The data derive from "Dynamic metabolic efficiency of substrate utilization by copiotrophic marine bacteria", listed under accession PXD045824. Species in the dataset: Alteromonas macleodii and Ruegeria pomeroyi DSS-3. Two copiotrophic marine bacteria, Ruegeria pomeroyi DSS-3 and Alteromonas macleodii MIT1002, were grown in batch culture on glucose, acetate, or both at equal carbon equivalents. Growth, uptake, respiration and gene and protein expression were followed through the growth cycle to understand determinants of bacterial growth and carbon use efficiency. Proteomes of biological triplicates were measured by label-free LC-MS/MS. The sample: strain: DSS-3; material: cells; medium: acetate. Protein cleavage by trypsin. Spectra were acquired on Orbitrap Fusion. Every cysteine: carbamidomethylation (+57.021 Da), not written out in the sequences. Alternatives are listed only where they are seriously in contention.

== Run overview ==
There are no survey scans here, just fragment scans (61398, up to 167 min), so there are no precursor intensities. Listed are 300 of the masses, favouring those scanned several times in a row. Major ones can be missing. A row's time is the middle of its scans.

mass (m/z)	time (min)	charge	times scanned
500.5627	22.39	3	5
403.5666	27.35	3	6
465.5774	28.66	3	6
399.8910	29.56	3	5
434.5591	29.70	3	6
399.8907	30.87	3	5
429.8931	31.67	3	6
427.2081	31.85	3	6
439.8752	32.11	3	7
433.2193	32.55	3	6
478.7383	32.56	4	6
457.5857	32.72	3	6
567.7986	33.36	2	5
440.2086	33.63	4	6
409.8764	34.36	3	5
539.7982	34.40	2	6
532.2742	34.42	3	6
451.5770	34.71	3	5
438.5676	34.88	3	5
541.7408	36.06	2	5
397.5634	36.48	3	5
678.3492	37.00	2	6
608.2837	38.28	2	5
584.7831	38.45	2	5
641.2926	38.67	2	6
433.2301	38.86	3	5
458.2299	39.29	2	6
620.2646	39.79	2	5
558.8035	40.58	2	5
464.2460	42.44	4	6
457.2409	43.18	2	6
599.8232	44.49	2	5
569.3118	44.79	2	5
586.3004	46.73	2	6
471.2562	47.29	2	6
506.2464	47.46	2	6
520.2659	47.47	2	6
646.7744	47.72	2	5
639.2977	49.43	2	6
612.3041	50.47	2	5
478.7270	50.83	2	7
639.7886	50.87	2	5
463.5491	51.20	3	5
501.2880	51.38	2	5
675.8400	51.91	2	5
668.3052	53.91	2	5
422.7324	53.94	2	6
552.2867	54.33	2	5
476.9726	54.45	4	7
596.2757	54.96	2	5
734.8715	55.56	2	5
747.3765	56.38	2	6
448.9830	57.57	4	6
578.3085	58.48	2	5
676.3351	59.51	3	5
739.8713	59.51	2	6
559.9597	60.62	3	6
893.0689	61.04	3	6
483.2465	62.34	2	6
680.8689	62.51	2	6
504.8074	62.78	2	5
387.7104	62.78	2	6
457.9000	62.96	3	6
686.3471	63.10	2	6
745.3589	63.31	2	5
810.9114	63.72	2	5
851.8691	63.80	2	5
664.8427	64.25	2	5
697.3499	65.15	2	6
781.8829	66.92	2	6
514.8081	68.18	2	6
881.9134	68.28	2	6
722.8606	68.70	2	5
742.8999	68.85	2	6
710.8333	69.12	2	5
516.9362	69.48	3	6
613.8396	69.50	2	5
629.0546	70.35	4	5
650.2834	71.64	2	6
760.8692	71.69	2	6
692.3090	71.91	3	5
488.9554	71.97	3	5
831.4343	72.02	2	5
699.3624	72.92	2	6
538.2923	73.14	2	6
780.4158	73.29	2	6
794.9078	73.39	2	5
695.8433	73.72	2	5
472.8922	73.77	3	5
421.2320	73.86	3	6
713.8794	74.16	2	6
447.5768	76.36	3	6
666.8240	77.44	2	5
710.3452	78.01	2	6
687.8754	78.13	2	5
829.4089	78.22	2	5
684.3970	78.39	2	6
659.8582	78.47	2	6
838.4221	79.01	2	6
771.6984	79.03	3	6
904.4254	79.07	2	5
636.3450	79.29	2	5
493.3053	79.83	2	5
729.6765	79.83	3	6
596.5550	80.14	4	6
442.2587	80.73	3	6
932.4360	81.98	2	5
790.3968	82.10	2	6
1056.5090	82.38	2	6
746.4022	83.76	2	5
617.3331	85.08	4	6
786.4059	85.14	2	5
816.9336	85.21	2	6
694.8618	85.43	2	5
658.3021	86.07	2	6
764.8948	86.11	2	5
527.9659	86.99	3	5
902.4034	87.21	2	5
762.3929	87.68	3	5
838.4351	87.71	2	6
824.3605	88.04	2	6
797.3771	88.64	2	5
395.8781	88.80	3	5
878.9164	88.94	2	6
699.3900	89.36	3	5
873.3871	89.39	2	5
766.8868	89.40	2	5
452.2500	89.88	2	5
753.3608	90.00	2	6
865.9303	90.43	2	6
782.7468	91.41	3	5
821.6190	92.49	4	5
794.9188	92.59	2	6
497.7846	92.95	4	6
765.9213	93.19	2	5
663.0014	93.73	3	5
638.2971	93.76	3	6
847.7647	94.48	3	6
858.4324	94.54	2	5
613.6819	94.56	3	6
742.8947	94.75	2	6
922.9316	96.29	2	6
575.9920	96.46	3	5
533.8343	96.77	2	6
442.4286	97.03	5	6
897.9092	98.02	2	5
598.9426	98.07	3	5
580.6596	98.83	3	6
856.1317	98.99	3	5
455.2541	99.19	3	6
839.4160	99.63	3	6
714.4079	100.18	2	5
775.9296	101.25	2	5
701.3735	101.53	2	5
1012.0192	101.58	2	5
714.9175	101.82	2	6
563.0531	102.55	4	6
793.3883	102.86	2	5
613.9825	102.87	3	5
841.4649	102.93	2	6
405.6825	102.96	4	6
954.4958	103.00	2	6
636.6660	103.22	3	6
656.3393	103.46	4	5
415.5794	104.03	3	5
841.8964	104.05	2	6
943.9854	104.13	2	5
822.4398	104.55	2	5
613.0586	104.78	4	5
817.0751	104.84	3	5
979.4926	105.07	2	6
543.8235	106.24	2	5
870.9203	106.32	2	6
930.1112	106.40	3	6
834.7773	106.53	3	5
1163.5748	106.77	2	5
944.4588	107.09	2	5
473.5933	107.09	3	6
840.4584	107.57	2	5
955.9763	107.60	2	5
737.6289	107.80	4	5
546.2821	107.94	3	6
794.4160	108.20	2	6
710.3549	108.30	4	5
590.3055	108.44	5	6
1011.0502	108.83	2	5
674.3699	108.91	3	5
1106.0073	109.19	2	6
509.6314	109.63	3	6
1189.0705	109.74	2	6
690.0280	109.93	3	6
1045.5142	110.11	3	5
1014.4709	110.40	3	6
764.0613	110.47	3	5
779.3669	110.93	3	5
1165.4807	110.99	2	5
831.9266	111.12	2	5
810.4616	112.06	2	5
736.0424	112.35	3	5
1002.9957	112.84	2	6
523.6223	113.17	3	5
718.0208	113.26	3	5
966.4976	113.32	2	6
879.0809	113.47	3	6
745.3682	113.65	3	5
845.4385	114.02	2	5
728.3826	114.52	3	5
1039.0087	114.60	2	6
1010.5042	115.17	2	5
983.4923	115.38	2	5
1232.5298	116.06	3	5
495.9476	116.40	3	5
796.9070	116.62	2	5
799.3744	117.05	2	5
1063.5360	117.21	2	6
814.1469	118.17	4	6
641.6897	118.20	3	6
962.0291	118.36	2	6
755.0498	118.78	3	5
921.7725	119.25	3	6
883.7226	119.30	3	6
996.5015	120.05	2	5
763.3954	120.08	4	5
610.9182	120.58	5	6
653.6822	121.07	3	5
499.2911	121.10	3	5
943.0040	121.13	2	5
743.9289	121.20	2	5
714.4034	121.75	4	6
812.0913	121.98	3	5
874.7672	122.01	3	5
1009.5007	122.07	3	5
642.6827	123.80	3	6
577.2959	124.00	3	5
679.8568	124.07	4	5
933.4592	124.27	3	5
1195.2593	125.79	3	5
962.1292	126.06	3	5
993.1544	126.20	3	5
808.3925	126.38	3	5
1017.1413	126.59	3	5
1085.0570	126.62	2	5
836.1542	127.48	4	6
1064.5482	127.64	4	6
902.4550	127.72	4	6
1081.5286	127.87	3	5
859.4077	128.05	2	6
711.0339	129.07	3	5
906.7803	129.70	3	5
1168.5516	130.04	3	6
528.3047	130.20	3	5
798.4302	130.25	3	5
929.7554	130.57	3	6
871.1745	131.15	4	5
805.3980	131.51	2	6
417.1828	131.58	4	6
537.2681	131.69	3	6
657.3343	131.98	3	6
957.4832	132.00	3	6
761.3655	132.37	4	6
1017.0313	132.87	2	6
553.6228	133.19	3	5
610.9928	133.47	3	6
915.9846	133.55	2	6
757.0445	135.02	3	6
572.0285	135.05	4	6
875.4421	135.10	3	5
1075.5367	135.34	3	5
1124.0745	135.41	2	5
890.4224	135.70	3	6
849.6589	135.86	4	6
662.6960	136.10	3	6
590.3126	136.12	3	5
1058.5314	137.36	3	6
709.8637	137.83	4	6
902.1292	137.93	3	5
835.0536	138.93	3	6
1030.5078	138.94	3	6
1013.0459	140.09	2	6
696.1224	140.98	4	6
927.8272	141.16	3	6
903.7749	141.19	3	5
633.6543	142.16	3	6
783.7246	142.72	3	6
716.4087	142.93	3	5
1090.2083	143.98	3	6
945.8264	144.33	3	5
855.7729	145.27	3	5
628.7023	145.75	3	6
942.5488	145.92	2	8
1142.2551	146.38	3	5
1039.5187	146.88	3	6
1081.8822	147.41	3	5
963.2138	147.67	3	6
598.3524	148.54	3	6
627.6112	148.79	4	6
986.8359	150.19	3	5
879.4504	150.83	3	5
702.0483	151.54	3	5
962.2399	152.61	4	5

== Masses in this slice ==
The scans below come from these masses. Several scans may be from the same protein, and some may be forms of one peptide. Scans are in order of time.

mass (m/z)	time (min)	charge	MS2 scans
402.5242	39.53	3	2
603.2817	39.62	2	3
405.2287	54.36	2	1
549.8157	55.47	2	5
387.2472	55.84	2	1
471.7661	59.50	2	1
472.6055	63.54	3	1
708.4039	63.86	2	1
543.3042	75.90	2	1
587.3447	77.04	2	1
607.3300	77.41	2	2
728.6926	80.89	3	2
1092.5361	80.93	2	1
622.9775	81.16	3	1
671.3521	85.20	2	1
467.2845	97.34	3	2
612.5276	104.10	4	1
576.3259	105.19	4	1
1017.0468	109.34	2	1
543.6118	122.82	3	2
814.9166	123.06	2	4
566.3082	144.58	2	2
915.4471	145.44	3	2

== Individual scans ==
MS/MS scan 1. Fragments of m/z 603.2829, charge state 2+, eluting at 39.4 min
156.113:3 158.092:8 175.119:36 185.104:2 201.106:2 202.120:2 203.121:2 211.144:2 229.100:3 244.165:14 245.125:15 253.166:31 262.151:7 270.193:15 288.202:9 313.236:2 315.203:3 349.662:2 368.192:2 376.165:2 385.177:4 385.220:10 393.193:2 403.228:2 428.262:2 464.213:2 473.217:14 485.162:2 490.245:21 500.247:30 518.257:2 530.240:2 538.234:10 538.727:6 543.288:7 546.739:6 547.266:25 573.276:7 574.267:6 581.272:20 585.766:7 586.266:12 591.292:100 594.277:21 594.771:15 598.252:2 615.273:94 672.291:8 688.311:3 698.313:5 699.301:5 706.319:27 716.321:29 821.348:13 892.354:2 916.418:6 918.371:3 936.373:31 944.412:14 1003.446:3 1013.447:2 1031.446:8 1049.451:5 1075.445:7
Peak annotations:
  175.12 y1 +R
  262.15 y2 +S
  393.19 y3 +M
  490.25 y4 +P
  591.29 y5 +T
  706.32 y6 +D
  821.35 y7 +D
  936.37 y8 +D
  546.74 y9++ +R
  270.19 b2 +LR
  385.22 b3 +D
  500.25 b4 +D
  615.27 b5 +D
  716.32 b6 +T
  944.41 b8 +PM
  1031.45 b9 +S
  158.09 y1-NH3
  245.13 y2-NH3
  376.17 y3-NH3
  473.22 y4-NH3
  573.28 y5-H2O
  574.27 y5-NH3
  688.31 y6-H2O
  918.37 y8-H2O
  1075.45 y9-NH3
  253.17 b2-NH3
  368.19 b3-NH3
  598.25 b5-NH3
  698.31 b6-H2O
  699.30 b6-NH3
  349.66 b6-H2O++
  916.42 a8
  1003.45 a9
  594.28 precursor-H2O++
  594.77 precursor-NH3++
  201.11 internal PM-CO
  229.10 internal PM
Likeliest peptide: LRDDDTPMSR (prob. 0.99)
Protein: D-isomer specific 2-hydroxyacid dehydrogenase family protein (SPO0632, Q5LVR8)

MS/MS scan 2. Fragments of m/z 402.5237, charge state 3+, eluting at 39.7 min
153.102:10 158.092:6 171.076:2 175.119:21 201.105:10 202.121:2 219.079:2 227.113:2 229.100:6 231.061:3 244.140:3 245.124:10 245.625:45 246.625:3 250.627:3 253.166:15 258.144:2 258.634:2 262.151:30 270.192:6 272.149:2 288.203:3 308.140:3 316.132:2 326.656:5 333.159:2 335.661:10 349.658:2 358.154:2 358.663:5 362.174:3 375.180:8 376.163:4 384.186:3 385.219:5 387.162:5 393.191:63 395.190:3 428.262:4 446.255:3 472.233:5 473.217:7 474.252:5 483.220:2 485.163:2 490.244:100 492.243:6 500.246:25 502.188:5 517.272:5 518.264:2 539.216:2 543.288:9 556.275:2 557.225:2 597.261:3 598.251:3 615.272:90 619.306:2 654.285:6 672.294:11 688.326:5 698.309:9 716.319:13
Same neutral mass as scan 1, in a different charge state and at about the same time. The peaks in common include scan 1's b3, b4, b5, b6, y1, y2, y3 and y4.
Peak annotations:
  175.12 y1 +R
  262.15 y2 +S
  393.19 y3 +M
  490.24 y4 +P
  245.63 y4++
  270.19 b2 +LR
  385.22 b3 +D
  500.25 b4 +D
  250.63 b4++
  615.27 b5 +D
  308.14 b5++
  716.32 b6 +T
  358.66 b6++
  158.09 y1-NH3
  244.14 y2-H2O
  245.12 y2-NH3
  375.18 y3-H2O
  376.16 y3-NH3
  472.23 y4-H2O
  473.22 y4-NH3
  253.17 b2-NH3
  483.22 b4-NH3
  597.26 b5-H2O
  598.25 b5-NH3
  698.31 b6-H2O
  349.66 b6-H2O++
  688.33 a6
  201.11 internal PM-CO
  219.08 internal MS
  229.10 internal PM
  231.06 internal DD
  316.13 internal PMS
  387.16 internal RDD
  502.19 internal RDDD
Likeliest peptide: LRDDDTPMSR (prob. 0.99)
Protein: D-isomer specific 2-hydroxyacid dehydrogenase family protein (SPO0632, Q5LVR8)

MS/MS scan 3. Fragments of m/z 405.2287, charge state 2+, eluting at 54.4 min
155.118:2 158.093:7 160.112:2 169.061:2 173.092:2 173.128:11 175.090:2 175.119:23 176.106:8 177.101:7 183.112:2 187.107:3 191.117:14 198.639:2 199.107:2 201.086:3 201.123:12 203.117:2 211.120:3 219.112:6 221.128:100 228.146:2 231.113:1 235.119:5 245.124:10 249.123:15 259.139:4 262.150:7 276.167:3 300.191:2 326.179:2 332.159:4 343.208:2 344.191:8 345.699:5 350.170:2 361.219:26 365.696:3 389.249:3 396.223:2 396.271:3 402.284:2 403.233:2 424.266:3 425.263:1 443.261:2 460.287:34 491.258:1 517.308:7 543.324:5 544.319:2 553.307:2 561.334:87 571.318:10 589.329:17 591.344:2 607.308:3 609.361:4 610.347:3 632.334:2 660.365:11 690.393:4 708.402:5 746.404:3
Peak annotations:
  175.12 y1 +R
  262.15 y2 +S
  361.22 y3 +V
  460.29 y4 +V
  561.33 y5 +T
  708.40 y6 +F
  249.12 b2 +TF
  350.17 b3 +T
  158.09 y1-NH3
  245.12 y2-NH3
  343.21 y3-H2O
  344.19 y3-NH3
  443.26 y4-NH3
  543.32 y5-H2O
  690.39 y6-H2O
  345.70 y6-H2O++
  231.11 b2-H2O
  332.16 b3-H2O
  221.13 a2
  396.22 precursor-H2O++
  173.13 internal TV-CO
  183.11 internal TV-H2O
  187.11 internal VS
  201.12 internal TV
  300.19 internal TVV
Likeliest peptide: TFTVVSR (prob. 0.99)
Protein: Uncharacterized protein (SPO2723a, V5UYX9)

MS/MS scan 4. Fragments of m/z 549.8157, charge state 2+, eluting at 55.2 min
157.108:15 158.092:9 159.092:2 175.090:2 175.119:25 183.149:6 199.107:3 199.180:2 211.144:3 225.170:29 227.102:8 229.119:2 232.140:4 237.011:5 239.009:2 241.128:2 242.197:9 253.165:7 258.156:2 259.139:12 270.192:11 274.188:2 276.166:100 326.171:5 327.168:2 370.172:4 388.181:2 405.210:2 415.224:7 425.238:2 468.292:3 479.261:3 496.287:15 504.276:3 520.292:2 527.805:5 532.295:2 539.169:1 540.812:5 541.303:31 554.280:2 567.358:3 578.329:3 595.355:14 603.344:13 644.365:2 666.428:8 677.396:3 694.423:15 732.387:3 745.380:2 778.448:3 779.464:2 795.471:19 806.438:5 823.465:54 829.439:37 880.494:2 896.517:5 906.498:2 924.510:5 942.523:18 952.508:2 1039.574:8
Peak annotations:
  175.12 y1 +R
  276.17 y2 +T
  405.21 y3 +E
  504.28 y4 +V
  603.34 y5 +V
  732.39 y6 +E
  829.44 y7 +P
  415.22 y7++
  942.52 y8 +L
  270.19 b2 +RL
  496.29 b4 +PE
  595.36 b5 +V
  694.42 b6 +V
  823.47 b7 +E
  924.51 b8 +T
  157.11 y1-H2O
  158.09 y1-NH3
  258.16 y2-H2O
  259.14 y2-NH3
  388.18 y3-NH3
  253.17 b2-NH3
  479.26 b4-NH3
  578.33 b5-NH3
  677.40 b6-NH3
  806.44 b7-NH3
  906.50 b8-H2O
  242.20 a2
  468.29 a4
  567.36 a5
  666.43 a6
  795.47 a7
  896.52 a8
  540.81 precursor-H2O++
  541.30 precursor-NH3++
  183.15 internal LP-CO
  199.11 internal PE-CO
  211.14 internal LP
  227.10 internal PE
  229.12 internal EV
  326.17 internal PEV
  425.24 internal PEVV
  554.28 internal PEVVE
Likeliest peptide: RLPEVVETR (prob. 0.99)
Protein: D-isomer specific 2-hydroxyacid dehydrogenase family protein (SPO0632, Q5LVR8)

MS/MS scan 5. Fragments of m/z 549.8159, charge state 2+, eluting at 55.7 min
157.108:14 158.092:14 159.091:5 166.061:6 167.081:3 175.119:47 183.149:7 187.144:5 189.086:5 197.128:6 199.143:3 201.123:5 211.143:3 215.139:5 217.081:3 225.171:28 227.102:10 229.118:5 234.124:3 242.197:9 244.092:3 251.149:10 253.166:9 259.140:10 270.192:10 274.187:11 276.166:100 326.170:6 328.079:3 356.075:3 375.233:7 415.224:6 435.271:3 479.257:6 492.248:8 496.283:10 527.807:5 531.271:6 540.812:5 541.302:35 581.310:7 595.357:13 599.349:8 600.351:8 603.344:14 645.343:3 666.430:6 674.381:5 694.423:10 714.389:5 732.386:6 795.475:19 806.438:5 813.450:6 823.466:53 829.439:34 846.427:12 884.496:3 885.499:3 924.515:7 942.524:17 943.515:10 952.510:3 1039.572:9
Same precursor as scan 4. The peaks in common include scan 4's b8, y1, y2, y5, y6, y7, y7++ and y8.
Peak annotations:
  175.12 y1 +R
  276.17 y2 +T
  603.34 y5 +VVE
  732.39 y6 +E
  829.44 y7 +P
  415.22 y7++
  942.52 y8 +L
  270.19 b2 +RL
  496.28 b4 +PE
  595.36 b5 +V
  694.42 b6 +V
  823.47 b7 +E
  924.52 b8 +T
  157.11 y1-H2O
  158.09 y1-NH3
  259.14 y2-NH3
  253.17 b2-NH3
  479.26 b4-NH3
  806.44 b7-NH3
  242.20 a2
  666.43 a6
  795.48 a7
  540.81 precursor-H2O++
  541.30 precursor-NH3++
  183.15 internal LP-CO
  199.14 internal VV
  201.12 internal EV-CO
  211.14 internal LP
  227.10 internal PE
  229.12 internal EV
  326.17 internal PEV
Likeliest peptide: RLPEVVETR (prob. 0.99)
Protein: D-isomer specific 2-hydroxyacid dehydrogenase family protein (SPO0632, Q5LVR8)

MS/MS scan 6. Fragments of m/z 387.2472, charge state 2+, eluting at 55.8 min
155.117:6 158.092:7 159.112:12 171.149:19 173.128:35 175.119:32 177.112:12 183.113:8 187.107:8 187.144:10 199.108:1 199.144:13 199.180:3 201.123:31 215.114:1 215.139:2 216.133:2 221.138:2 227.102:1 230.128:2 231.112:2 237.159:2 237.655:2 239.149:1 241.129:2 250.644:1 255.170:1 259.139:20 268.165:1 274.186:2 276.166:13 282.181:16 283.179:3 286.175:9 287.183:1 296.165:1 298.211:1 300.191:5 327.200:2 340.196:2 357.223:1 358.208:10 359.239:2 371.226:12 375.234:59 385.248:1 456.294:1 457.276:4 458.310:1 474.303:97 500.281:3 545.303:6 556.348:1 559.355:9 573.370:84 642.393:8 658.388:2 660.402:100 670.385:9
Peak annotations:
  175.12 y1 +R
  276.17 y2 +T
  375.23 y3 +V
  474.30 y4 +V
  237.66 y4++
  573.37 y5 +V
  660.40 y6 +S
  201.12 b2 +LS
  300.19 b3 +V
  158.09 y1-NH3
  259.14 y2-NH3
  357.22 y3-H2O
  358.21 y3-NH3
  456.29 y4-H2O
  457.28 y4-NH3
  556.35 y5-NH3
  642.39 y6-H2O
  183.11 b2-H2O
  282.18 b3-H2O
  173.13 a2
  159.11 internal SV-CO
  171.15 internal VV-CO
  187.11 internal SV
  199.14 internal VV
  268.17 internal SVV-H2O
  286.18 internal SVV
  298.21 internal VVV
Likeliest peptide: LSVVVTR (prob. 0.99)
Protein: D-isomer specific 2-hydroxyacid dehydrogenase family protein (SPO0632, Q5LVR8)

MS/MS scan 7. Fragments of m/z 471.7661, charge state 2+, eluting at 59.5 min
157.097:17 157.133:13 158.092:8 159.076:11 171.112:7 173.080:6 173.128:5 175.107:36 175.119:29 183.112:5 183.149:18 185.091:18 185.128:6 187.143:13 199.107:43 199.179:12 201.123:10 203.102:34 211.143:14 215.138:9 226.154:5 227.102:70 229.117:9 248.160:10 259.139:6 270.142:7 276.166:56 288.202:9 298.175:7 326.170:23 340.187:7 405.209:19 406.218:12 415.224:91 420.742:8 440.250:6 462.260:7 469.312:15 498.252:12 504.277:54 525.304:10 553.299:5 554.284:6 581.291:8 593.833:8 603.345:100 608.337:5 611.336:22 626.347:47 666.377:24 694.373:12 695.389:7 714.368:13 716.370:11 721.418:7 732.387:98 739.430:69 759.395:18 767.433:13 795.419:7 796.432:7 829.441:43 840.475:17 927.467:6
Compared with scan 4, the neutral mass is about 156.10 Da lighter. The peaks in common include that scan's y1, y2, y3, y4, y5, y6, y7 and y7++. Shifted by that mass: scan 4's b4 to 340.19 (b3 here).
Peak annotations:
  175.12 y1 +R
  276.17 y2 +T
  405.21 y3 +E
  504.28 y4 +V
  603.35 y5 +V
  732.39 y6 +E
  829.44 y7 +P
  415.22 y7++
  211.14 b2 +LP
  340.19 b3 +E
  158.09 y1-NH3
  259.14 y2-NH3
  406.22 y7-H2O++
  183.15 a2
  199.11 internal PE-CO
  201.12 internal EV-CO
  227.10 internal PE
  229.12 internal EV
  326.17 internal PEV
  554.28 internal PEVVE
Likeliest peptide: LPEVVETR (prob. 0.99)
Protein: D-isomer specific 2-hydroxyacid dehydrogenase family protein (SPO0632, Q5LVR8)

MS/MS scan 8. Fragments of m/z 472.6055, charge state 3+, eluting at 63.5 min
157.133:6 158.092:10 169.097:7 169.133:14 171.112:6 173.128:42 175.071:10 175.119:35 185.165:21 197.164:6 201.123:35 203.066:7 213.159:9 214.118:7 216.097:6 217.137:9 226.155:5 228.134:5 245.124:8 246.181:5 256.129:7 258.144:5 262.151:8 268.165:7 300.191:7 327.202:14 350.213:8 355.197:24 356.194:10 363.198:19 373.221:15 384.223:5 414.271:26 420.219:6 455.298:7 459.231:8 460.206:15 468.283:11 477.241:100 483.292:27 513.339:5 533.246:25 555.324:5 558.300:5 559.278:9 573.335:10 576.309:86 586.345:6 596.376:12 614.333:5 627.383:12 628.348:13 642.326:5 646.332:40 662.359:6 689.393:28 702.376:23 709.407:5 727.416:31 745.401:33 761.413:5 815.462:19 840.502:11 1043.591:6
Peak annotations:
  175.12 y1 +R
  262.15 y2 +S
  363.20 y3 +T
  477.24 y4 +N
  576.31 y5 +V
  689.39 y6 +I
  1043.59 y10
  586.35 y11++ +K
  628.35 b6
  727.42 b7 +V
  840.50 b8 +I
  158.09 y1-NH3
  245.12 y2-NH3
  459.23 y4-H2O
  558.30 y5-H2O
  559.28 y5-NH3
  709.41 b7-H2O
  217.14 a2
  185.17 internal VI-CO
  213.16 internal VI
  214.12 internal VN
  216.10 internal NT
  226.16 internal KP
  256.13 internal PTG
  258.14 internal TGV
  327.20 internal KPT
  355.20 internal PTGV
  384.22 internal KPTG
  468.28 internal PTGVI
Likeliest peptide: LMKPTGVIVNTSR (prob. 0.99)
Protein: D-isomer specific 2-hydroxyacid dehydrogenase family protein (SPO0632, Q5LVR8)
Likely co-fragmented peptide: SLVLCPTR, charge 2, m/z 473.26; its peaks: b2 201.12, b3 300.19, y3 373.22, y4 533.25, y5 646.33, y6 745.40

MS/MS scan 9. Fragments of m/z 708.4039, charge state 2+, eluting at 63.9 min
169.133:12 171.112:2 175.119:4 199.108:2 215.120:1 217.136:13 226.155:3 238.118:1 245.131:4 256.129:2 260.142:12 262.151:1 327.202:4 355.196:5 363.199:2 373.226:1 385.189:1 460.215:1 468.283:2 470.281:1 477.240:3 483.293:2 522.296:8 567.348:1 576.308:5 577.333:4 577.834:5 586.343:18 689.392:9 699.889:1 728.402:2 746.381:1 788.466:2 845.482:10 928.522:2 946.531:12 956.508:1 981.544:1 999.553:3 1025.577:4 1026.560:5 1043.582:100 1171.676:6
The same neutral mass as scan 8, in a different charge state and at about the same time. Recurring here: that scan's y1, y2, y3, y4, y5, y6, y10 and y11++.
Peak annotations:
  175.12 y1 +R
  262.15 y2 +S
  363.20 y3 +T
  477.24 y4 +N
  576.31 y5 +V
  689.39 y6 +I
  788.47 y7 +V
  845.48 y8 +G
  946.53 y9 +T
  1043.58 y10 +P
  522.30 y10++
  1171.68 y11 +K
  586.34 y11++
  245.13 b2 +LM
  373.23 b3 +K
  470.28 b4 +P
  577.83 b11++
  460.22 y4-NH3
  928.52 y9-H2O
  1025.58 y10-H2O
  1026.56 y10-NH3
  577.33 y11-H2O++
  217.14 a2
  699.89 precursor-NH3++
  171.11 internal PT-CO
  199.11 internal PT
  226.16 internal KP
  238.12 internal PTG-H2O
  256.13 internal PTG
  260.14 internal MK
  327.20 internal KPT
  355.20 internal PTGV
  468.28 internal PTGVI
  567.35 internal PTGVIV
Likeliest peptide: LMKPTGVIVNTSR (prob. 0.99)
Protein: D-isomer specific 2-hydroxyacid dehydrogenase family protein (SPO0632, Q5LVR8)

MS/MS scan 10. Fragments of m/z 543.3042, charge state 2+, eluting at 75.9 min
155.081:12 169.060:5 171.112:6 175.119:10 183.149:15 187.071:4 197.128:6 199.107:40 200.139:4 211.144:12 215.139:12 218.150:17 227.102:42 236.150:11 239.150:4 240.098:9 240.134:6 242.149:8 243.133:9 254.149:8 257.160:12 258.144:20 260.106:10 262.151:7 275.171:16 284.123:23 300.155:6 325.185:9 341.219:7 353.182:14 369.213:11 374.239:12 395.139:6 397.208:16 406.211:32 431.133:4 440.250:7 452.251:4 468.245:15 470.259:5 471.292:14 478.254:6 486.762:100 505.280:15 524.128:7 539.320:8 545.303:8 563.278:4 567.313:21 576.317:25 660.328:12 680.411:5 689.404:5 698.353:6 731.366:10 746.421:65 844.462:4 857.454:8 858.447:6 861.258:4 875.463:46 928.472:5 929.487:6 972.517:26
Peak annotations:
  275.17 y2 +QK
  406.21 y3 +M
  505.28 y4 +V
  576.32 y5 +A
  689.40 y6 +L
  746.42 y7 +G
  875.46 y8 +E
  972.52 y9 +P
  486.76 y9++
  211.14 b2 +IP
  397.21 b4 +EG
  257.16 y2-H2O
  258.14 y2-NH3
  857.45 y8-H2O
  478.25 y9-NH3++
  183.15 a2
  369.21 a4
  169.06 internal EG-H2O
  171.11 internal GL
  187.07 internal EG
  199.11 internal PE-CO
  227.10 internal PE
  242.15 internal GLA
  260.11 internal MQ
  284.12 internal PEG
  300.16 internal EGL
  341.22 internal GLAV
  468.25 internal PEGLA
  567.31 internal PEGLAV
Likeliest peptide: IPEGLAVMQK (prob. 0.99)
Protein: D-isomer specific 2-hydroxyacid dehydrogenase family protein (SPO0632, Q5LVR8)

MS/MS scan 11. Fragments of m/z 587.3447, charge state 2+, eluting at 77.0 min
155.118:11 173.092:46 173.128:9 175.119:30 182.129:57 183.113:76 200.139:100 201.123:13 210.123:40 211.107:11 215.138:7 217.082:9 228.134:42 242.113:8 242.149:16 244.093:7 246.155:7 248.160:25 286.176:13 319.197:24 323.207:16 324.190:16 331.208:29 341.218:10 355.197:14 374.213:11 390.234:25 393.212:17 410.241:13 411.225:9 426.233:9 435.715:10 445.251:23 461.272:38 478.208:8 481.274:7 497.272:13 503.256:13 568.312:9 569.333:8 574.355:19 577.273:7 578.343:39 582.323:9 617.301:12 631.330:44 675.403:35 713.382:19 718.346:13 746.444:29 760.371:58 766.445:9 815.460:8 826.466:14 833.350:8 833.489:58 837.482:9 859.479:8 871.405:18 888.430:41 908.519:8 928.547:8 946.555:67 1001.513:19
Peak annotations:
  248.16 y2 +TK
  319.20 y3 +A
  390.23 y4 +A
  461.27 y5 +A
  574.36 y6 +I
  675.40 y7 +T
  746.44 y8 +A
  946.56 y10 +LS
  228.13 b2 +QV
  341.22 b3 +L
  815.46 y9-H2O
  928.55 y10-H2O
  210.12 b2-H2O
  211.11 b2-NH3
  323.21 b3-H2O
  324.19 b3-NH3
  410.24 b4-H2O
  411.23 b4-NH3
  481.27 b5-H2O
  582.32 b6-H2O
  766.45 b8-H2O
  837.48 b9-H2O
  908.52 b10-H2O
  200.14 a2
  578.34 precursor-H2O++
  173.09 internal AT
  173.13 internal LS-CO
  183.11 internal LS-H2O
  201.12 internal LS
  215.14 internal TI
  286.18 internal ATI
Likeliest peptide: QVLSATIAAATK (prob. 0.99)
Protein: Uncharacterized protein (SPO2723a, V5UYX9)
Likely co-fragmented peptide: KLLDDAGIVDTNGDGVR, charge 3, m/z 586.64; its peaks: y1 175.12, y3 331.21, y5 503.26, y6 617.30, b7 713.38, y7 718.35, b8 826.47

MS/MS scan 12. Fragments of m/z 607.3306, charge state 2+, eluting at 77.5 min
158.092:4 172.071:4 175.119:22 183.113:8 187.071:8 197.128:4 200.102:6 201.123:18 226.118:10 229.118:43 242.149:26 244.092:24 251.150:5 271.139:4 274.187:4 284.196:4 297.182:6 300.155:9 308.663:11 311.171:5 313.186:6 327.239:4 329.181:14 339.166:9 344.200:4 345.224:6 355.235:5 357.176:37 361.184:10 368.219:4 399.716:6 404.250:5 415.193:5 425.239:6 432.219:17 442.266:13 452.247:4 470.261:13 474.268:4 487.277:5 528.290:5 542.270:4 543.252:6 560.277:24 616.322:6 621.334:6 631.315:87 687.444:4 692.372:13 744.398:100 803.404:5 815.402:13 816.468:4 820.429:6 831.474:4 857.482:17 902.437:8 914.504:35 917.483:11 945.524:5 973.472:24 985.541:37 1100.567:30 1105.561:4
Peak annotations:
  175.12 y1 +R
  361.18 y3 +GE
  432.22 y4 +A
  560.28 y5 +Q
  631.32 y6 +A
  744.40 y7 +L
  857.48 y8 +L
  914.50 y9 +G
  985.54 y10 +A
  1100.57 y11 +D
  229.12 b2 +ID
  300.16 b3 +A
  357.18 b4 +G
  470.26 b5 +L
  158.09 y1-NH3
  415.19 y4-NH3
  542.27 y5-H2O
  543.25 y5-NH3
  339.17 b4-H2O
  452.25 b5-H2O
  201.12 a2
  329.18 a4
  442.27 a5
  187.07 internal DA
  200.10 internal AQ
  242.15 internal AGL
  244.09 internal DAG
  271.14 internal AQA
  284.20 internal GLL
  313.19 internal LAQ
  355.24 internal AGLL
Likeliest peptide: IDAGLLAQAGER (prob. 0.99)
Protein: D-isomer specific 2-hydroxyacid dehydrogenase family protein (SPO0632, Q5LVR8)

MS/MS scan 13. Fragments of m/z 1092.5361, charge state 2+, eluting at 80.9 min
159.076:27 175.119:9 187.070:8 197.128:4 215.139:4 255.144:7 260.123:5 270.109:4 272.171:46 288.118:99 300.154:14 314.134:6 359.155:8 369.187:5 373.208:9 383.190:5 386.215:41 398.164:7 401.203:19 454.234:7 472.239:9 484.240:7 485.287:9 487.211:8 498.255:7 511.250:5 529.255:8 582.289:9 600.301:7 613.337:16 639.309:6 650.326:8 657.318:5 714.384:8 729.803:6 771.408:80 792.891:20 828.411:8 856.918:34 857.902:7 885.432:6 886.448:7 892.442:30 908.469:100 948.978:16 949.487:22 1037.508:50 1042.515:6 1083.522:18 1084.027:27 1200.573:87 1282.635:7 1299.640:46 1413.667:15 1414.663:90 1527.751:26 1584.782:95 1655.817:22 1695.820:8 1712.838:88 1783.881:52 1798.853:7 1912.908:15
Peak annotations:
  175.12 y1 +R
  272.17 y2 +P
  386.22 y3 +N
  485.29 y4 +V
  613.34 y5 +Q
  714.38 y6 +T
  771.41 y7 +G
  908.47 y8 +H
  1037.51 y9 +E
  1200.57 y10 +Y
  1299.64 y11 +V
  650.33 y11++
  1414.66 y12 +D
  1527.75 y13 +L
  1584.78 y14 +G
  792.89 y14++
  1655.82 y15 +A
  828.41 y15++
  1712.84 y16 +G
  856.92 y16++
  1783.88 y17 +A
  892.44 y17++
  948.98 y18++ +I
  159.08 b2 +TG
  288.12 b3 +E
  401.20 b4 +I
  472.24 b5 +A
  529.26 b6 +G
  600.30 b7 +A
  657.32 b8 +G
  885.43 b10 +LD
  1413.67 b14
  1798.85 b18
  1912.91 b19 +N
  255.14 y2-NH3
  369.19 y3-NH3
  1282.64 y11-NH3
  1695.82 y16-NH3
  270.11 b3-H2O
  383.19 b4-H2O
  454.23 b5-H2O
  511.25 b6-H2O
  582.29 b7-H2O
  639.31 b8-H2O
  260.12 a3
  373.21 a4
  1083.52 precursor-H2O++
  1084.03 precursor-NH3++
  187.07 internal GE
  300.15 internal GEI
  949.49 y18++ iso1
Likeliest peptide: TGEIAGAGLDVYEHGTQVNPR (prob. 0.99)
Protein: D-isomer specific 2-hydroxyacid dehydrogenase family protein (SPO0632, Q5LVR8)

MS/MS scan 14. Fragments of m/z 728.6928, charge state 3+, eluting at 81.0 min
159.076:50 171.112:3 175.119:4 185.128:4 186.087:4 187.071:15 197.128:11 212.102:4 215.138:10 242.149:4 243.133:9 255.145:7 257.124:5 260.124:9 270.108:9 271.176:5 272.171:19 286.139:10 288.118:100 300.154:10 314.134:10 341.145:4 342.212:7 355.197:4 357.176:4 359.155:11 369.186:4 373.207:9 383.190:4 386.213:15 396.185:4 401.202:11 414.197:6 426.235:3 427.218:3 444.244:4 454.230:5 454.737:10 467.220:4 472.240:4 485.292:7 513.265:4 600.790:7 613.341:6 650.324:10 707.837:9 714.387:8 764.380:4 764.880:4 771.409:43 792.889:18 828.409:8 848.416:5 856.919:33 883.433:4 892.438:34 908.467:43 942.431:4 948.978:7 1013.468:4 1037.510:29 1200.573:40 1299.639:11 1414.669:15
Same neutral mass as scan 13, in a different charge state and at about the same time. Shared peaks include that scan's y11, y11++, y12, y14++, y15++, y16++, y17++ and y18++.
Peak annotations:
  175.12 y1 +R
  272.17 y2 +P
  386.21 y3 +N
  613.34 y5 +QV
  714.39 y6 +T
  771.41 y7 +G
  908.47 y8 +H
  454.74 y8++
  1037.51 y9 +E
  1200.57 y10 +Y
  600.79 y10++
  1299.64 y11 +V
  650.32 y11++
  1414.67 y12 +D
  707.84 y12++
  764.38 y13++ +L
  792.89 y14++ +G
  828.41 y15++ +A
  856.92 y16++ +G
  892.44 y17++ +A
  948.98 y18++ +I
  159.08 b2 +TG
  288.12 b3 +E
  401.20 b4 +I
  472.24 b5 +A
  255.15 y2-NH3
  369.19 y3-NH3
  883.43 y17-H2O++
  270.11 b3-H2O
  383.19 b4-H2O
  454.23 b5-H2O
  260.12 a3
  373.21 a4
  444.24 a5
  171.11 internal GL
  185.13 internal IA
  186.09 internal GAG
  187.07 internal GE
  212.10 internal NP
  215.14 internal EI-CO
  242.15 internal IAG
  243.13 internal EI
  257.12 internal AGAG
  286.14 internal GLD
  300.15 internal GEI
  357.18 internal AGLD
  764.88 y13++ iso1
Likeliest peptide: TGEIAGAGLDVYEHGTQVNPR (prob. 0.99)
Protein: D-isomer specific 2-hydroxyacid dehydrogenase family protein (SPO0632, Q5LVR8)

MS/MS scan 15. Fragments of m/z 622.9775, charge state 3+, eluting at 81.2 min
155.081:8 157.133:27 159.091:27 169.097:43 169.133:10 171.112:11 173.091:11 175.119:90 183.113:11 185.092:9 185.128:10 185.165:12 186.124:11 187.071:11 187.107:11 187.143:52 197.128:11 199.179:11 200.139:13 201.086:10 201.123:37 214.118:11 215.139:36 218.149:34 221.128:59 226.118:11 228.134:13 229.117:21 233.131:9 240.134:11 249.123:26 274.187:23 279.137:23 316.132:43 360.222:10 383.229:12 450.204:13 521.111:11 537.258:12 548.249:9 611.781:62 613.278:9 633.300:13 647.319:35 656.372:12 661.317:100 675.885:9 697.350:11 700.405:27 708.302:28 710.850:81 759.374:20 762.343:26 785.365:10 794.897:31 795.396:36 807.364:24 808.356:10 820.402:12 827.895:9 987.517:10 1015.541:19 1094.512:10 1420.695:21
Peak annotations:
  279.14 y2 +M(ox)L
  249.12 b2 +TF
  785.37 b7
  611.78 b11++
  661.32 b12++ +V
  1420.70 b13 +V
  710.85 b13++
  759.37 b14++ +P
  794.90 b15++ +A
  215.14 y2-CH4SO
  383.23 y4-CH4SO
  221.13 a2
  316.13 internal PAM(ox)
  795.40 b15++ iso1
Likeliest peptide: TFADGHRPPDQVVPAM(ox)L (prob. 0.99)
Protein: D-isomer specific 2-hydroxyacid dehydrogenase family protein (SPO0632, Q5LVR8)

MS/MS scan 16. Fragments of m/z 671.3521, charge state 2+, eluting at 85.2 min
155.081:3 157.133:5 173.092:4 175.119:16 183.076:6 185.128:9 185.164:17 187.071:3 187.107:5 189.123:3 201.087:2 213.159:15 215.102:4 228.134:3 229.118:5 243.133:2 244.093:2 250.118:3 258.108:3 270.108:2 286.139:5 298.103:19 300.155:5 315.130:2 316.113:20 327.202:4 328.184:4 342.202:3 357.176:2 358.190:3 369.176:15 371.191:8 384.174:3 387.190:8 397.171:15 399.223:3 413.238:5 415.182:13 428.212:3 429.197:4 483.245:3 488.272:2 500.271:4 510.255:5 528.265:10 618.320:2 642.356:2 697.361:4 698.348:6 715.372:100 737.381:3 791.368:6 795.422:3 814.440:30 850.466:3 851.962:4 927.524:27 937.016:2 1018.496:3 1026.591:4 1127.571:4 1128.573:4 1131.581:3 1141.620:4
Peak annotations:
  175.12 y1 +R
  618.32 y5
  715.37 y6 +P
  358.19 y6++
  814.44 y7 +V
  927.52 y8 +L
  1026.59 y9 +V
  1141.62 y10 +D
  201.09 b2 +EA
  316.11 b3 +D
  415.18 b4 +V
  528.27 b5 +L
  697.36 y6-H2O
  698.35 y6-NH3
  183.08 b2-H2O
  298.10 b3-H2O
  397.17 b4-H2O
  510.26 b5-H2O
  173.09 a2
  387.19 a4
  500.27 a5
  185.16 internal VL-CO
  187.07 internal AD
  187.11 internal DV-CO
  213.16 internal VL
  215.10 internal DV
  228.13 internal LN
  286.14 internal ADV
  328.18 internal DVL
  399.22 internal ADVL
Likeliest peptide: EADVLVPTLNDR (prob. 0.99)
Protein: D-isomer specific 2-hydroxyacid dehydrogenase family protein (SPO0632, Q5LVR8)

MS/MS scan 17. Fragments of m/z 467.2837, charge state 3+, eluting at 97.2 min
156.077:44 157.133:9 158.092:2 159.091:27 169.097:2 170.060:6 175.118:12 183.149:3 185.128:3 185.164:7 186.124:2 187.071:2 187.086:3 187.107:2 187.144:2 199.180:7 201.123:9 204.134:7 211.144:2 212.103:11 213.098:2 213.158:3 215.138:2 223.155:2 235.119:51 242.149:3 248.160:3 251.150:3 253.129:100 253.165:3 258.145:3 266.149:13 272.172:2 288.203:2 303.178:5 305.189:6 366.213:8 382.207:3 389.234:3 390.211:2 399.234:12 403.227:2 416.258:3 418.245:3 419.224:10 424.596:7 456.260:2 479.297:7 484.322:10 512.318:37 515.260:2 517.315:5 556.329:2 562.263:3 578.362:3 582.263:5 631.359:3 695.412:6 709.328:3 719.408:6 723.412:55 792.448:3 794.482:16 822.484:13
Peak annotations:
  156.08 y1 +H
  253.13 y2 +P
  366.21 y3 +L
  479.30 y4 +L
  578.36 y5 +V
  399.23 b3 +LRE
  512.32 b4 +L
  305.19 b5++ +P
  723.41 b6 +N
  822.48 b7 +V
  235.12 y2-H2O
  253.17 b2-NH3
  382.21 b3-NH3
  403.23 b7-NH3++
  484.32 a4
  794.48 a7
  183.15 internal LP-CO
  185.16 internal VL-CO
  211.14 internal LP
  212.10 internal PN
  213.16 internal VL
Likeliest peptide: LRELPNVVLLPH (prob. 0.99)
Protein: D-isomer specific 2-hydroxyacid dehydrogenase family protein (SPO0632, Q5LVR8)

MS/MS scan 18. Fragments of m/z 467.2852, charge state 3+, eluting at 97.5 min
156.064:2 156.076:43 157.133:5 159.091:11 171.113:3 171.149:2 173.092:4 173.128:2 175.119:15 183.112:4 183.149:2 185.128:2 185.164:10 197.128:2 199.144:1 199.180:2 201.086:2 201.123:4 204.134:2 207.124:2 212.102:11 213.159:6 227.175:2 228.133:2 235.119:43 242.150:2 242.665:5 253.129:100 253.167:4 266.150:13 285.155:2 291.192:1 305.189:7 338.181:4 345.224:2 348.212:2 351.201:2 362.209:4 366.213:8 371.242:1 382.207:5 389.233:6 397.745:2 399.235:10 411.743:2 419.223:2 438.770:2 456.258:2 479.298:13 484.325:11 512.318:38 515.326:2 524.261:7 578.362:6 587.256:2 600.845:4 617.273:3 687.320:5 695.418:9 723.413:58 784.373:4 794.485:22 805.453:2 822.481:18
The same precursor as scan 17 and at about the same time. Shared peaks include scan 17's b5++, b6, b7, y1, y2, y3, y4 and y5.
Peak annotations:
  156.08 y1 +H
  253.13 y2 +P
  366.21 y3 +L
  479.30 y4 +L
  578.36 y5 +V
  399.24 b3 +LRE
  512.32 b4 +L
  305.19 b5++ +P
  723.41 b6 +N
  362.21 b6++
  822.48 b7 +V
  411.74 b7++
  235.12 y2-H2O
  253.17 b2-NH3
  382.21 b3-NH3
  805.45 b7-NH3
  371.24 a3
  484.33 a4
  695.42 a6
  794.49 a7
  171.15 internal VV-CO
  185.16 internal VL-CO
  199.14 internal VV
  199.18 internal LL-CO
  212.10 internal PN
  213.16 internal VL
  227.18 internal LL
Likeliest peptide: LRELPNVVLLPH (prob. 0.99)
Protein: D-isomer specific 2-hydroxyacid dehydrogenase family protein (SPO0632, Q5LVR8)

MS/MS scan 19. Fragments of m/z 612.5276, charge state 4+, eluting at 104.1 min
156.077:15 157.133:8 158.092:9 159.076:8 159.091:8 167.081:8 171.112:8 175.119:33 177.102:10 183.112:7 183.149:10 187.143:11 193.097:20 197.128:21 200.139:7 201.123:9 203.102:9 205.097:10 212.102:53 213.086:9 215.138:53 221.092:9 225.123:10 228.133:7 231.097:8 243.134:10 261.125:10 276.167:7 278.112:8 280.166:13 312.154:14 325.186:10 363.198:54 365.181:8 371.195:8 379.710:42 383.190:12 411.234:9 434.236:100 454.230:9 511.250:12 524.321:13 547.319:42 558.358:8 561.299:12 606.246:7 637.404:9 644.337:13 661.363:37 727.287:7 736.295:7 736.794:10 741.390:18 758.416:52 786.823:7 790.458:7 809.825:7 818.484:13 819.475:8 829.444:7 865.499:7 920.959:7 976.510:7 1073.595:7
Peak annotations: no assignments
Likeliest peptide: no peptide assigned

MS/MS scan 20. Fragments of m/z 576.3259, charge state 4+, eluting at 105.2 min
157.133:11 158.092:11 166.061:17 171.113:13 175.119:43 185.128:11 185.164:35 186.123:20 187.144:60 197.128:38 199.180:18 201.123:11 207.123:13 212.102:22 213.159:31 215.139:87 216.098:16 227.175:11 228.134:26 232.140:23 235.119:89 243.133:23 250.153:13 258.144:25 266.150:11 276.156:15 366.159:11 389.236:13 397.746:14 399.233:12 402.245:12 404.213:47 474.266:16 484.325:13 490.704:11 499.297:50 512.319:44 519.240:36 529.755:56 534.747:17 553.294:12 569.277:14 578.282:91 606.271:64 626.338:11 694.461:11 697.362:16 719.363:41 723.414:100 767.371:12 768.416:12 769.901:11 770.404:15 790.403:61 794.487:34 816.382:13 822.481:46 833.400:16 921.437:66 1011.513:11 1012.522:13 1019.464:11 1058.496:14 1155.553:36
Relative to scan 18, this peptide measures about 902.44 Da heavier. Recurring here: scan 18's b3, b4, b6 and b7. Shifted by that mass: scan 18's y1 to 1058.50 (y10 here), y2 to 1155.55 (y11 here).
Peak annotations:
  175.12 y1 +R
  232.14 y2 +G
  474.27 y4 +LE
  790.40 y8
  921.44 y9 +M
  1058.50 y10 +H
  529.76 y10++
  1155.55 y11 +P
  578.28 y11++
  399.23 b3 +LRE
  512.32 b4 +L
  723.41 b6 +PN
  822.48 b7 +V
  158.09 y1-NH3
  569.28 y11-H2O++
  484.33 a4
  794.49 a7
  216.10 internal GSA
  366.16 internal PHM
Likeliest peptide: LRELPNVVLLPHMGSATLEGR (prob. 0.90)
Protein: D-isomer specific 2-hydroxyacid dehydrogenase family protein (SPO0632, Q5LVR8)

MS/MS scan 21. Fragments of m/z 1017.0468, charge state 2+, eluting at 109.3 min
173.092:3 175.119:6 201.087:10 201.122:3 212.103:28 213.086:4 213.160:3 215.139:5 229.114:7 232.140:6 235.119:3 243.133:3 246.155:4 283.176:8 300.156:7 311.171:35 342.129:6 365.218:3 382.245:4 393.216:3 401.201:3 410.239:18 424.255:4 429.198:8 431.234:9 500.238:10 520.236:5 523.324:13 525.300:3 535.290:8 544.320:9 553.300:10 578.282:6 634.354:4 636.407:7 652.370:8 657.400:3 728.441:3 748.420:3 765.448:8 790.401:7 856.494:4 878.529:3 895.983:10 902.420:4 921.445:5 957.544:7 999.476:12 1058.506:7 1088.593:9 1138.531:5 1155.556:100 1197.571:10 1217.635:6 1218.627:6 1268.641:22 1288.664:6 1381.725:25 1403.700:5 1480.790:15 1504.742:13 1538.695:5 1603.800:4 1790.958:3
Relative to scan 20, this peptide measures about 269.20 Da lighter. The peaks in common include that scan's y1, y2, y8, y9, y10, y11 and y11++.
Peak annotations:
  175.12 y1 +R
  232.14 y2 +G
  790.40 y8
  921.45 y9 +M
  1058.51 y10 +H
  1155.56 y11 +P
  578.28 y11++
  1268.64 y12 +L
  1381.73 y13 +L
  1480.79 y14 +V
  1790.96 y17 +PNV
  895.98 y17++
  243.13 b2 +EL
  553.30 b5 +PNV
  652.37 b6 +V
  765.45 b7 +L
  878.53 b8 +L
  1138.53 y11-NH3
  535.29 b5-H2O
  634.35 b6-H2O
  748.42 b7-NH3
  215.14 a2
  525.30 a5
  173.09 internal AT
  212.10 internal PN
  213.16 internal VL
  235.12 internal PH
  311.17 internal PNV
  401.20 internal TLEG
  410.24 internal PNVV
  424.26 internal LPNV
  523.32 internal PNVVL
  636.41 internal PNVVLL
Likeliest peptide: ELPNVVLLPHMGSATLEGR (prob. 0.99)
Protein: D-isomer specific 2-hydroxyacid dehydrogenase family protein (SPO0632, Q5LVR8)
Likely co-fragmented peptide: AEVEVTDAEMTQAILGQAR, charge 2, m/z 1016.50; its peaks: b2 201.09, y2 246.16, b3 300.16, b4 429.20, y4 431.23, y5 544.32, y6 657.40, y7 728.44, y8 856.49, y9 957.54, y10 1088.59, y11 1217.64, y12 1288.66, y13 1403.70, y14 1504.74, y15 1603.80

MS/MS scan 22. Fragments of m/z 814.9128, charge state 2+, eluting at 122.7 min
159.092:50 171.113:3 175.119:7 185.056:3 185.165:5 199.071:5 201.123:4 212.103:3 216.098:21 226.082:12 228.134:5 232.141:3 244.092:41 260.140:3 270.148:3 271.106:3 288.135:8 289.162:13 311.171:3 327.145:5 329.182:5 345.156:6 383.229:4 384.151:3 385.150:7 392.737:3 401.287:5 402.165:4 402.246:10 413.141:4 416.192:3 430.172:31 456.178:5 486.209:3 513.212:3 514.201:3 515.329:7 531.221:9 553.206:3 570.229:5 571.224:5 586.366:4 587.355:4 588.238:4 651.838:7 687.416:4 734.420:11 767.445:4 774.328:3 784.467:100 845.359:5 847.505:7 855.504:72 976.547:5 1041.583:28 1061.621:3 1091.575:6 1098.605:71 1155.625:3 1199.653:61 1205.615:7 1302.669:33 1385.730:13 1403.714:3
Peak annotations:
  175.12 y1 +R
  232.14 y2 +G
  289.16 y3 +G
  402.25 y4 +L
  515.33 y5 +L
  586.37 y6 +A
  687.42 y7 +T
  784.47 y8 +P
  392.74 y8++
  855.50 y9 +A
  1041.58 y10 +W
  1098.61 y11 +G
  1199.65 y12 +T
  1385.73 y13 +W
  244.09 b2 +NE
  430.17 b3 +W
  531.22 b4 +T
  588.24 b5 +G
  774.33 b6 +W
  845.36 b7 +A
  767.45 y8-NH3
  226.08 b2-H2O
  413.14 b3-NH3
  513.21 b4-H2O
  570.23 b5-H2O
  216.10 a2
  171.11 internal LG
  228.13 internal LGG
  260.14 internal WT-CO
  288.14 internal WT
  327.15 internal WTG-H2O
  345.16 internal WTG
  383.23 internal PTAL
  416.19 internal TGWA
  159.09 imm. W
Likeliest peptide: NEWTGWAPTALLGGR (prob. 0.99)
Protein: D-isomer specific 2-hydroxyacid dehydrogenase family protein (SPO0632, Q5LVR8)

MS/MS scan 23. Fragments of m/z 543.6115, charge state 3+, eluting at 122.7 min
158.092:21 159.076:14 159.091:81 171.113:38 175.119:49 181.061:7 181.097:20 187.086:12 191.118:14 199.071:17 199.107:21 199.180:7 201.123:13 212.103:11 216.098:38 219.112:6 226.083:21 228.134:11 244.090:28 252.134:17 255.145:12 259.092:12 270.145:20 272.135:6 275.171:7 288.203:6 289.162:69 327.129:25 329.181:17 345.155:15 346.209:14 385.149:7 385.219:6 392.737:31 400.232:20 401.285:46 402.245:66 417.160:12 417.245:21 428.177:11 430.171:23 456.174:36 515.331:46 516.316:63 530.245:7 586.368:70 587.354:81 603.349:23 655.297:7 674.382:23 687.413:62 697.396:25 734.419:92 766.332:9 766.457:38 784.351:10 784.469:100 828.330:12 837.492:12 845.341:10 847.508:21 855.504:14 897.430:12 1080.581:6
Same neutral mass as scan 22, at another charge and at about the same time. The peaks in common include scan 22's y3, y4, y5, y6, y7, y8, y8++ and y9.
Peak annotations:
  175.12 y1 +R
  289.16 y3 +GG
  402.25 y4 +L
  515.33 y5 +L
  586.37 y6 +A
  687.41 y7 +T
  784.47 y8 +P
  392.74 y8++
  855.50 y9 +A
  244.09 b2 +NE
  430.17 b3 +W
  158.09 y1-NH3
  272.14 y3-NH3
  385.22 y4-NH3
  766.46 y8-H2O
  837.49 y9-H2O
  226.08 b2-H2O
  828.33 b7-NH3
  216.10 a2
  159.08 internal TG
  171.11 internal LG
  181.10 internal PT-H2O
  199.11 internal PT
  252.13 internal APT-H2O
  270.15 internal APT
  345.16 internal WTG
  159.09 imm. W
Likeliest peptide: NEWTGWAPTALLGGR (prob. 0.99)
Protein: D-isomer specific 2-hydroxyacid dehydrogenase family protein (SPO0632, Q5LVR8)
Likely co-fragmented peptide: AGVTPNDEIFADILR, charge 3, m/z 544.28; its peaks: b3 228.13, y2 288.20, b4 329.18, y3 401.29, y4 516.32, y5 587.35, y6 734.42, b8 784.35, y7 847.51, b9 897.43

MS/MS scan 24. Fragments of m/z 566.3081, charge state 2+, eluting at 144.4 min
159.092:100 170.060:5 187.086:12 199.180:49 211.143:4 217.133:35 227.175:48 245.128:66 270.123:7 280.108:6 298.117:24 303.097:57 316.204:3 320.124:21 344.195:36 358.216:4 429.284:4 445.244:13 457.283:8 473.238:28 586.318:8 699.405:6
Peak annotations:
  320.12 y2 +WD
  227.18 b2 +LL
  199.18 a2
  211.14 internal LP
  217.13 internal PF-CO
  245.13 internal PF
  344.20 internal PFV
  457.28 internal LPFV
  473.24 internal PFVE
  159.09 imm. W
Likeliest peptide: LLLPFVEWD (prob. 0.90)
Protein: Uncharacterized protein (SPO2723a, V5UYX9)

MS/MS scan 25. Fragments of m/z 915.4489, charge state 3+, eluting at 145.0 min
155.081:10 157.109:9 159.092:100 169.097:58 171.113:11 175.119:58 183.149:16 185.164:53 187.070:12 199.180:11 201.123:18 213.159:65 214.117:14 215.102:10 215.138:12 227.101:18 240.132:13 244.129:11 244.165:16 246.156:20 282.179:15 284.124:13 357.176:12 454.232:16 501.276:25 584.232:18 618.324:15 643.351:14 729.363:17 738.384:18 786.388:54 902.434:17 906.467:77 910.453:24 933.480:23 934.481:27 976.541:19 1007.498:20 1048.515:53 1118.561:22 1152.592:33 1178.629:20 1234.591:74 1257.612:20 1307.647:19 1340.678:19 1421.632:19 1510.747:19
Peak annotations:
  175.12 y1 +R
  246.16 y2 +A
  933.48 y8
  1048.52 y9 +D
  1234.59 y10 +W
  910.45 b8
  1152.59 b10 +LE
  1510.75 b13 +ATW
  157.11 y1-H2O
  240.13 b4-NH3++
  1307.65 b12-NH3
  357.18 internal LDQ
  159.09 imm. W
  934.48 y8 iso1
Likeliest peptide: LRPEVEDALEATWWDSLDQMIAR (prob. 0.90)
Protein: D-isomer specific 2-hydroxyacid dehydrogenase family protein (SPO0632, Q5LVR8)

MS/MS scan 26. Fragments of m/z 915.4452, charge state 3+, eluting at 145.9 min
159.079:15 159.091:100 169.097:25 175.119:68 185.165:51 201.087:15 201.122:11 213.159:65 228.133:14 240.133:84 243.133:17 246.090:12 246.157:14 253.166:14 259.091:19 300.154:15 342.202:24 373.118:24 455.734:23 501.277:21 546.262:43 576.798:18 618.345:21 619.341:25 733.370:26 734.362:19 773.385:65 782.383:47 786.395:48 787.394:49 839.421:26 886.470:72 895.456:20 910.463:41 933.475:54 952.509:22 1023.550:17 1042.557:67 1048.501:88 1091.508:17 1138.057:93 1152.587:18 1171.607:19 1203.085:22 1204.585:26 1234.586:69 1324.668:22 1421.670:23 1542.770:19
The same precursor as scan 25. The peaks in common include scan 25's b8, b10, y1, y2, y8, y9 and y10.
Peak annotations:
  175.12 y1 +R
  246.16 y2 +A
  618.35 y5 +QMI
  733.37 y6 +D
  933.48 y8 +SL
  1048.50 y9 +D
  1234.59 y10 +W
  839.42 b7
  910.46 b8 +A
  455.73 b8++
  1023.55 b9 +L
  1152.59 b10 +E
  576.80 b10++
  1324.67 b12 +AT
  253.17 b2-NH3
  240.13 b4-NH3++
  201.09 internal EA
  201.12 internal SL
  243.13 internal LE
  300.15 internal DAL
  159.09 imm. W
Likeliest peptide: LRPEVEDALEATWWDSLDQMIAR (prob. 0.99)
Protein: D-isomer specific 2-hydroxyacid dehydrogenase family protein (SPO0632, Q5LVR8)

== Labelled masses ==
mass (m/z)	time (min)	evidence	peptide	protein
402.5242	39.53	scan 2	LRDDDTPMSR	D-isomer specific 2-hydroxyacid dehydrogenase family protein (Q5LVR8)
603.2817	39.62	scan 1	LRDDDTPMSR	D-isomer specific 2-hydroxyacid dehydrogenase family protein (Q5LVR8)
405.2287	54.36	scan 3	TFTVVSR	Uncharacterized protein (V5UYX9)
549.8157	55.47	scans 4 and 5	RLPEVVETR	D-isomer specific 2-hydroxyacid dehydrogenase family protein (Q5LVR8)
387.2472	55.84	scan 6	LSVVVTR	D-isomer specific 2-hydroxyacid dehydrogenase family protein (Q5LVR8)
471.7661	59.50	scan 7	LPEVVETR	D-isomer specific 2-hydroxyacid dehydrogenase family protein (Q5LVR8)
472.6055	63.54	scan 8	LMKPTGVIVNTSR	D-isomer specific 2-hydroxyacid dehydrogenase family protein (Q5LVR8)
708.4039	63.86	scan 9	LMKPTGVIVNTSR	D-isomer specific 2-hydroxyacid dehydrogenase family protein (Q5LVR8)
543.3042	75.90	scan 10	IPEGLAVMQK	D-isomer specific 2-hydroxyacid dehydrogenase family protein (Q5LVR8)
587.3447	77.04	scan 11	QVLSATIAAATK	Uncharacterized protein (V5UYX9)
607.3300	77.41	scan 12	IDAGLLAQAGER	D-isomer specific 2-hydroxyacid dehydrogenase family protein (Q5LVR8)
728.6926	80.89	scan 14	TGEIAGAGLDVYEHGTQVNPR	D-isomer specific 2-hydroxyacid dehydrogenase family protein (Q5LVR8)
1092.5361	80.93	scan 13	TGEIAGAGLDVYEHGTQVNPR	D-isomer specific 2-hydroxyacid dehydrogenase family protein (Q5LVR8)
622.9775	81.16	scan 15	TFADGHRPPDQVVPAM(ox)L	D-isomer specific 2-hydroxyacid dehydrogenase family protein (Q5LVR8)
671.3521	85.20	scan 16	EADVLVPTLNDR	D-isomer specific 2-hydroxyacid dehydrogenase family protein (Q5LVR8)
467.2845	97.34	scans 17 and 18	LRELPNVVLLPH	D-isomer specific 2-hydroxyacid dehydrogenase family protein (Q5LVR8)
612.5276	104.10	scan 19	unknown	-
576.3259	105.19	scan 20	LRELPNVVLLPHMGSATLEGR	D-isomer specific 2-hydroxyacid dehydrogenase family protein (Q5LVR8)
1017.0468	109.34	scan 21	ELPNVVLLPHMGSATLEGR	D-isomer specific 2-hydroxyacid dehydrogenase family protein (Q5LVR8)
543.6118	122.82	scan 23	NEWTGWAPTALLGGR	D-isomer specific 2-hydroxyacid dehydrogenase family protein (Q5LVR8)
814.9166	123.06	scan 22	NEWTGWAPTALLGGR	D-isomer specific 2-hydroxyacid dehydrogenase family protein (Q5LVR8)
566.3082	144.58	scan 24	LLLPFVEWD	Uncharacterized protein (V5UYX9)
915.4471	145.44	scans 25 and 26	LRPEVEDALEATWWDSLDQMIAR	D-isomer specific 2-hydroxyacid dehydrogenase family protein (Q5LVR8)

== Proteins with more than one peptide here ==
- Scans 1, 2, 4, 5, 6, 7, 8, 9, 10, 12, 13, 14, 15, 16, 17, 18, 20, 21, 22, 23, 25 and 26: 15 peptides of D-isomer specific 2-hydroxyacid dehydrogenase family protein (SPO0632, Q5LVR8). These scans cover residues 6-21, 30-39, 48-71, 123-147, 184-206, 231-243, 258-299 and 312-328 of its 328 residues.
- Scans 3, 11 and 24: 3 peptides of Uncharacterized protein (SPO2723a, V5UYX9). These scans cover residues 99-110, 183-189 and 213-221 of its 221 residues.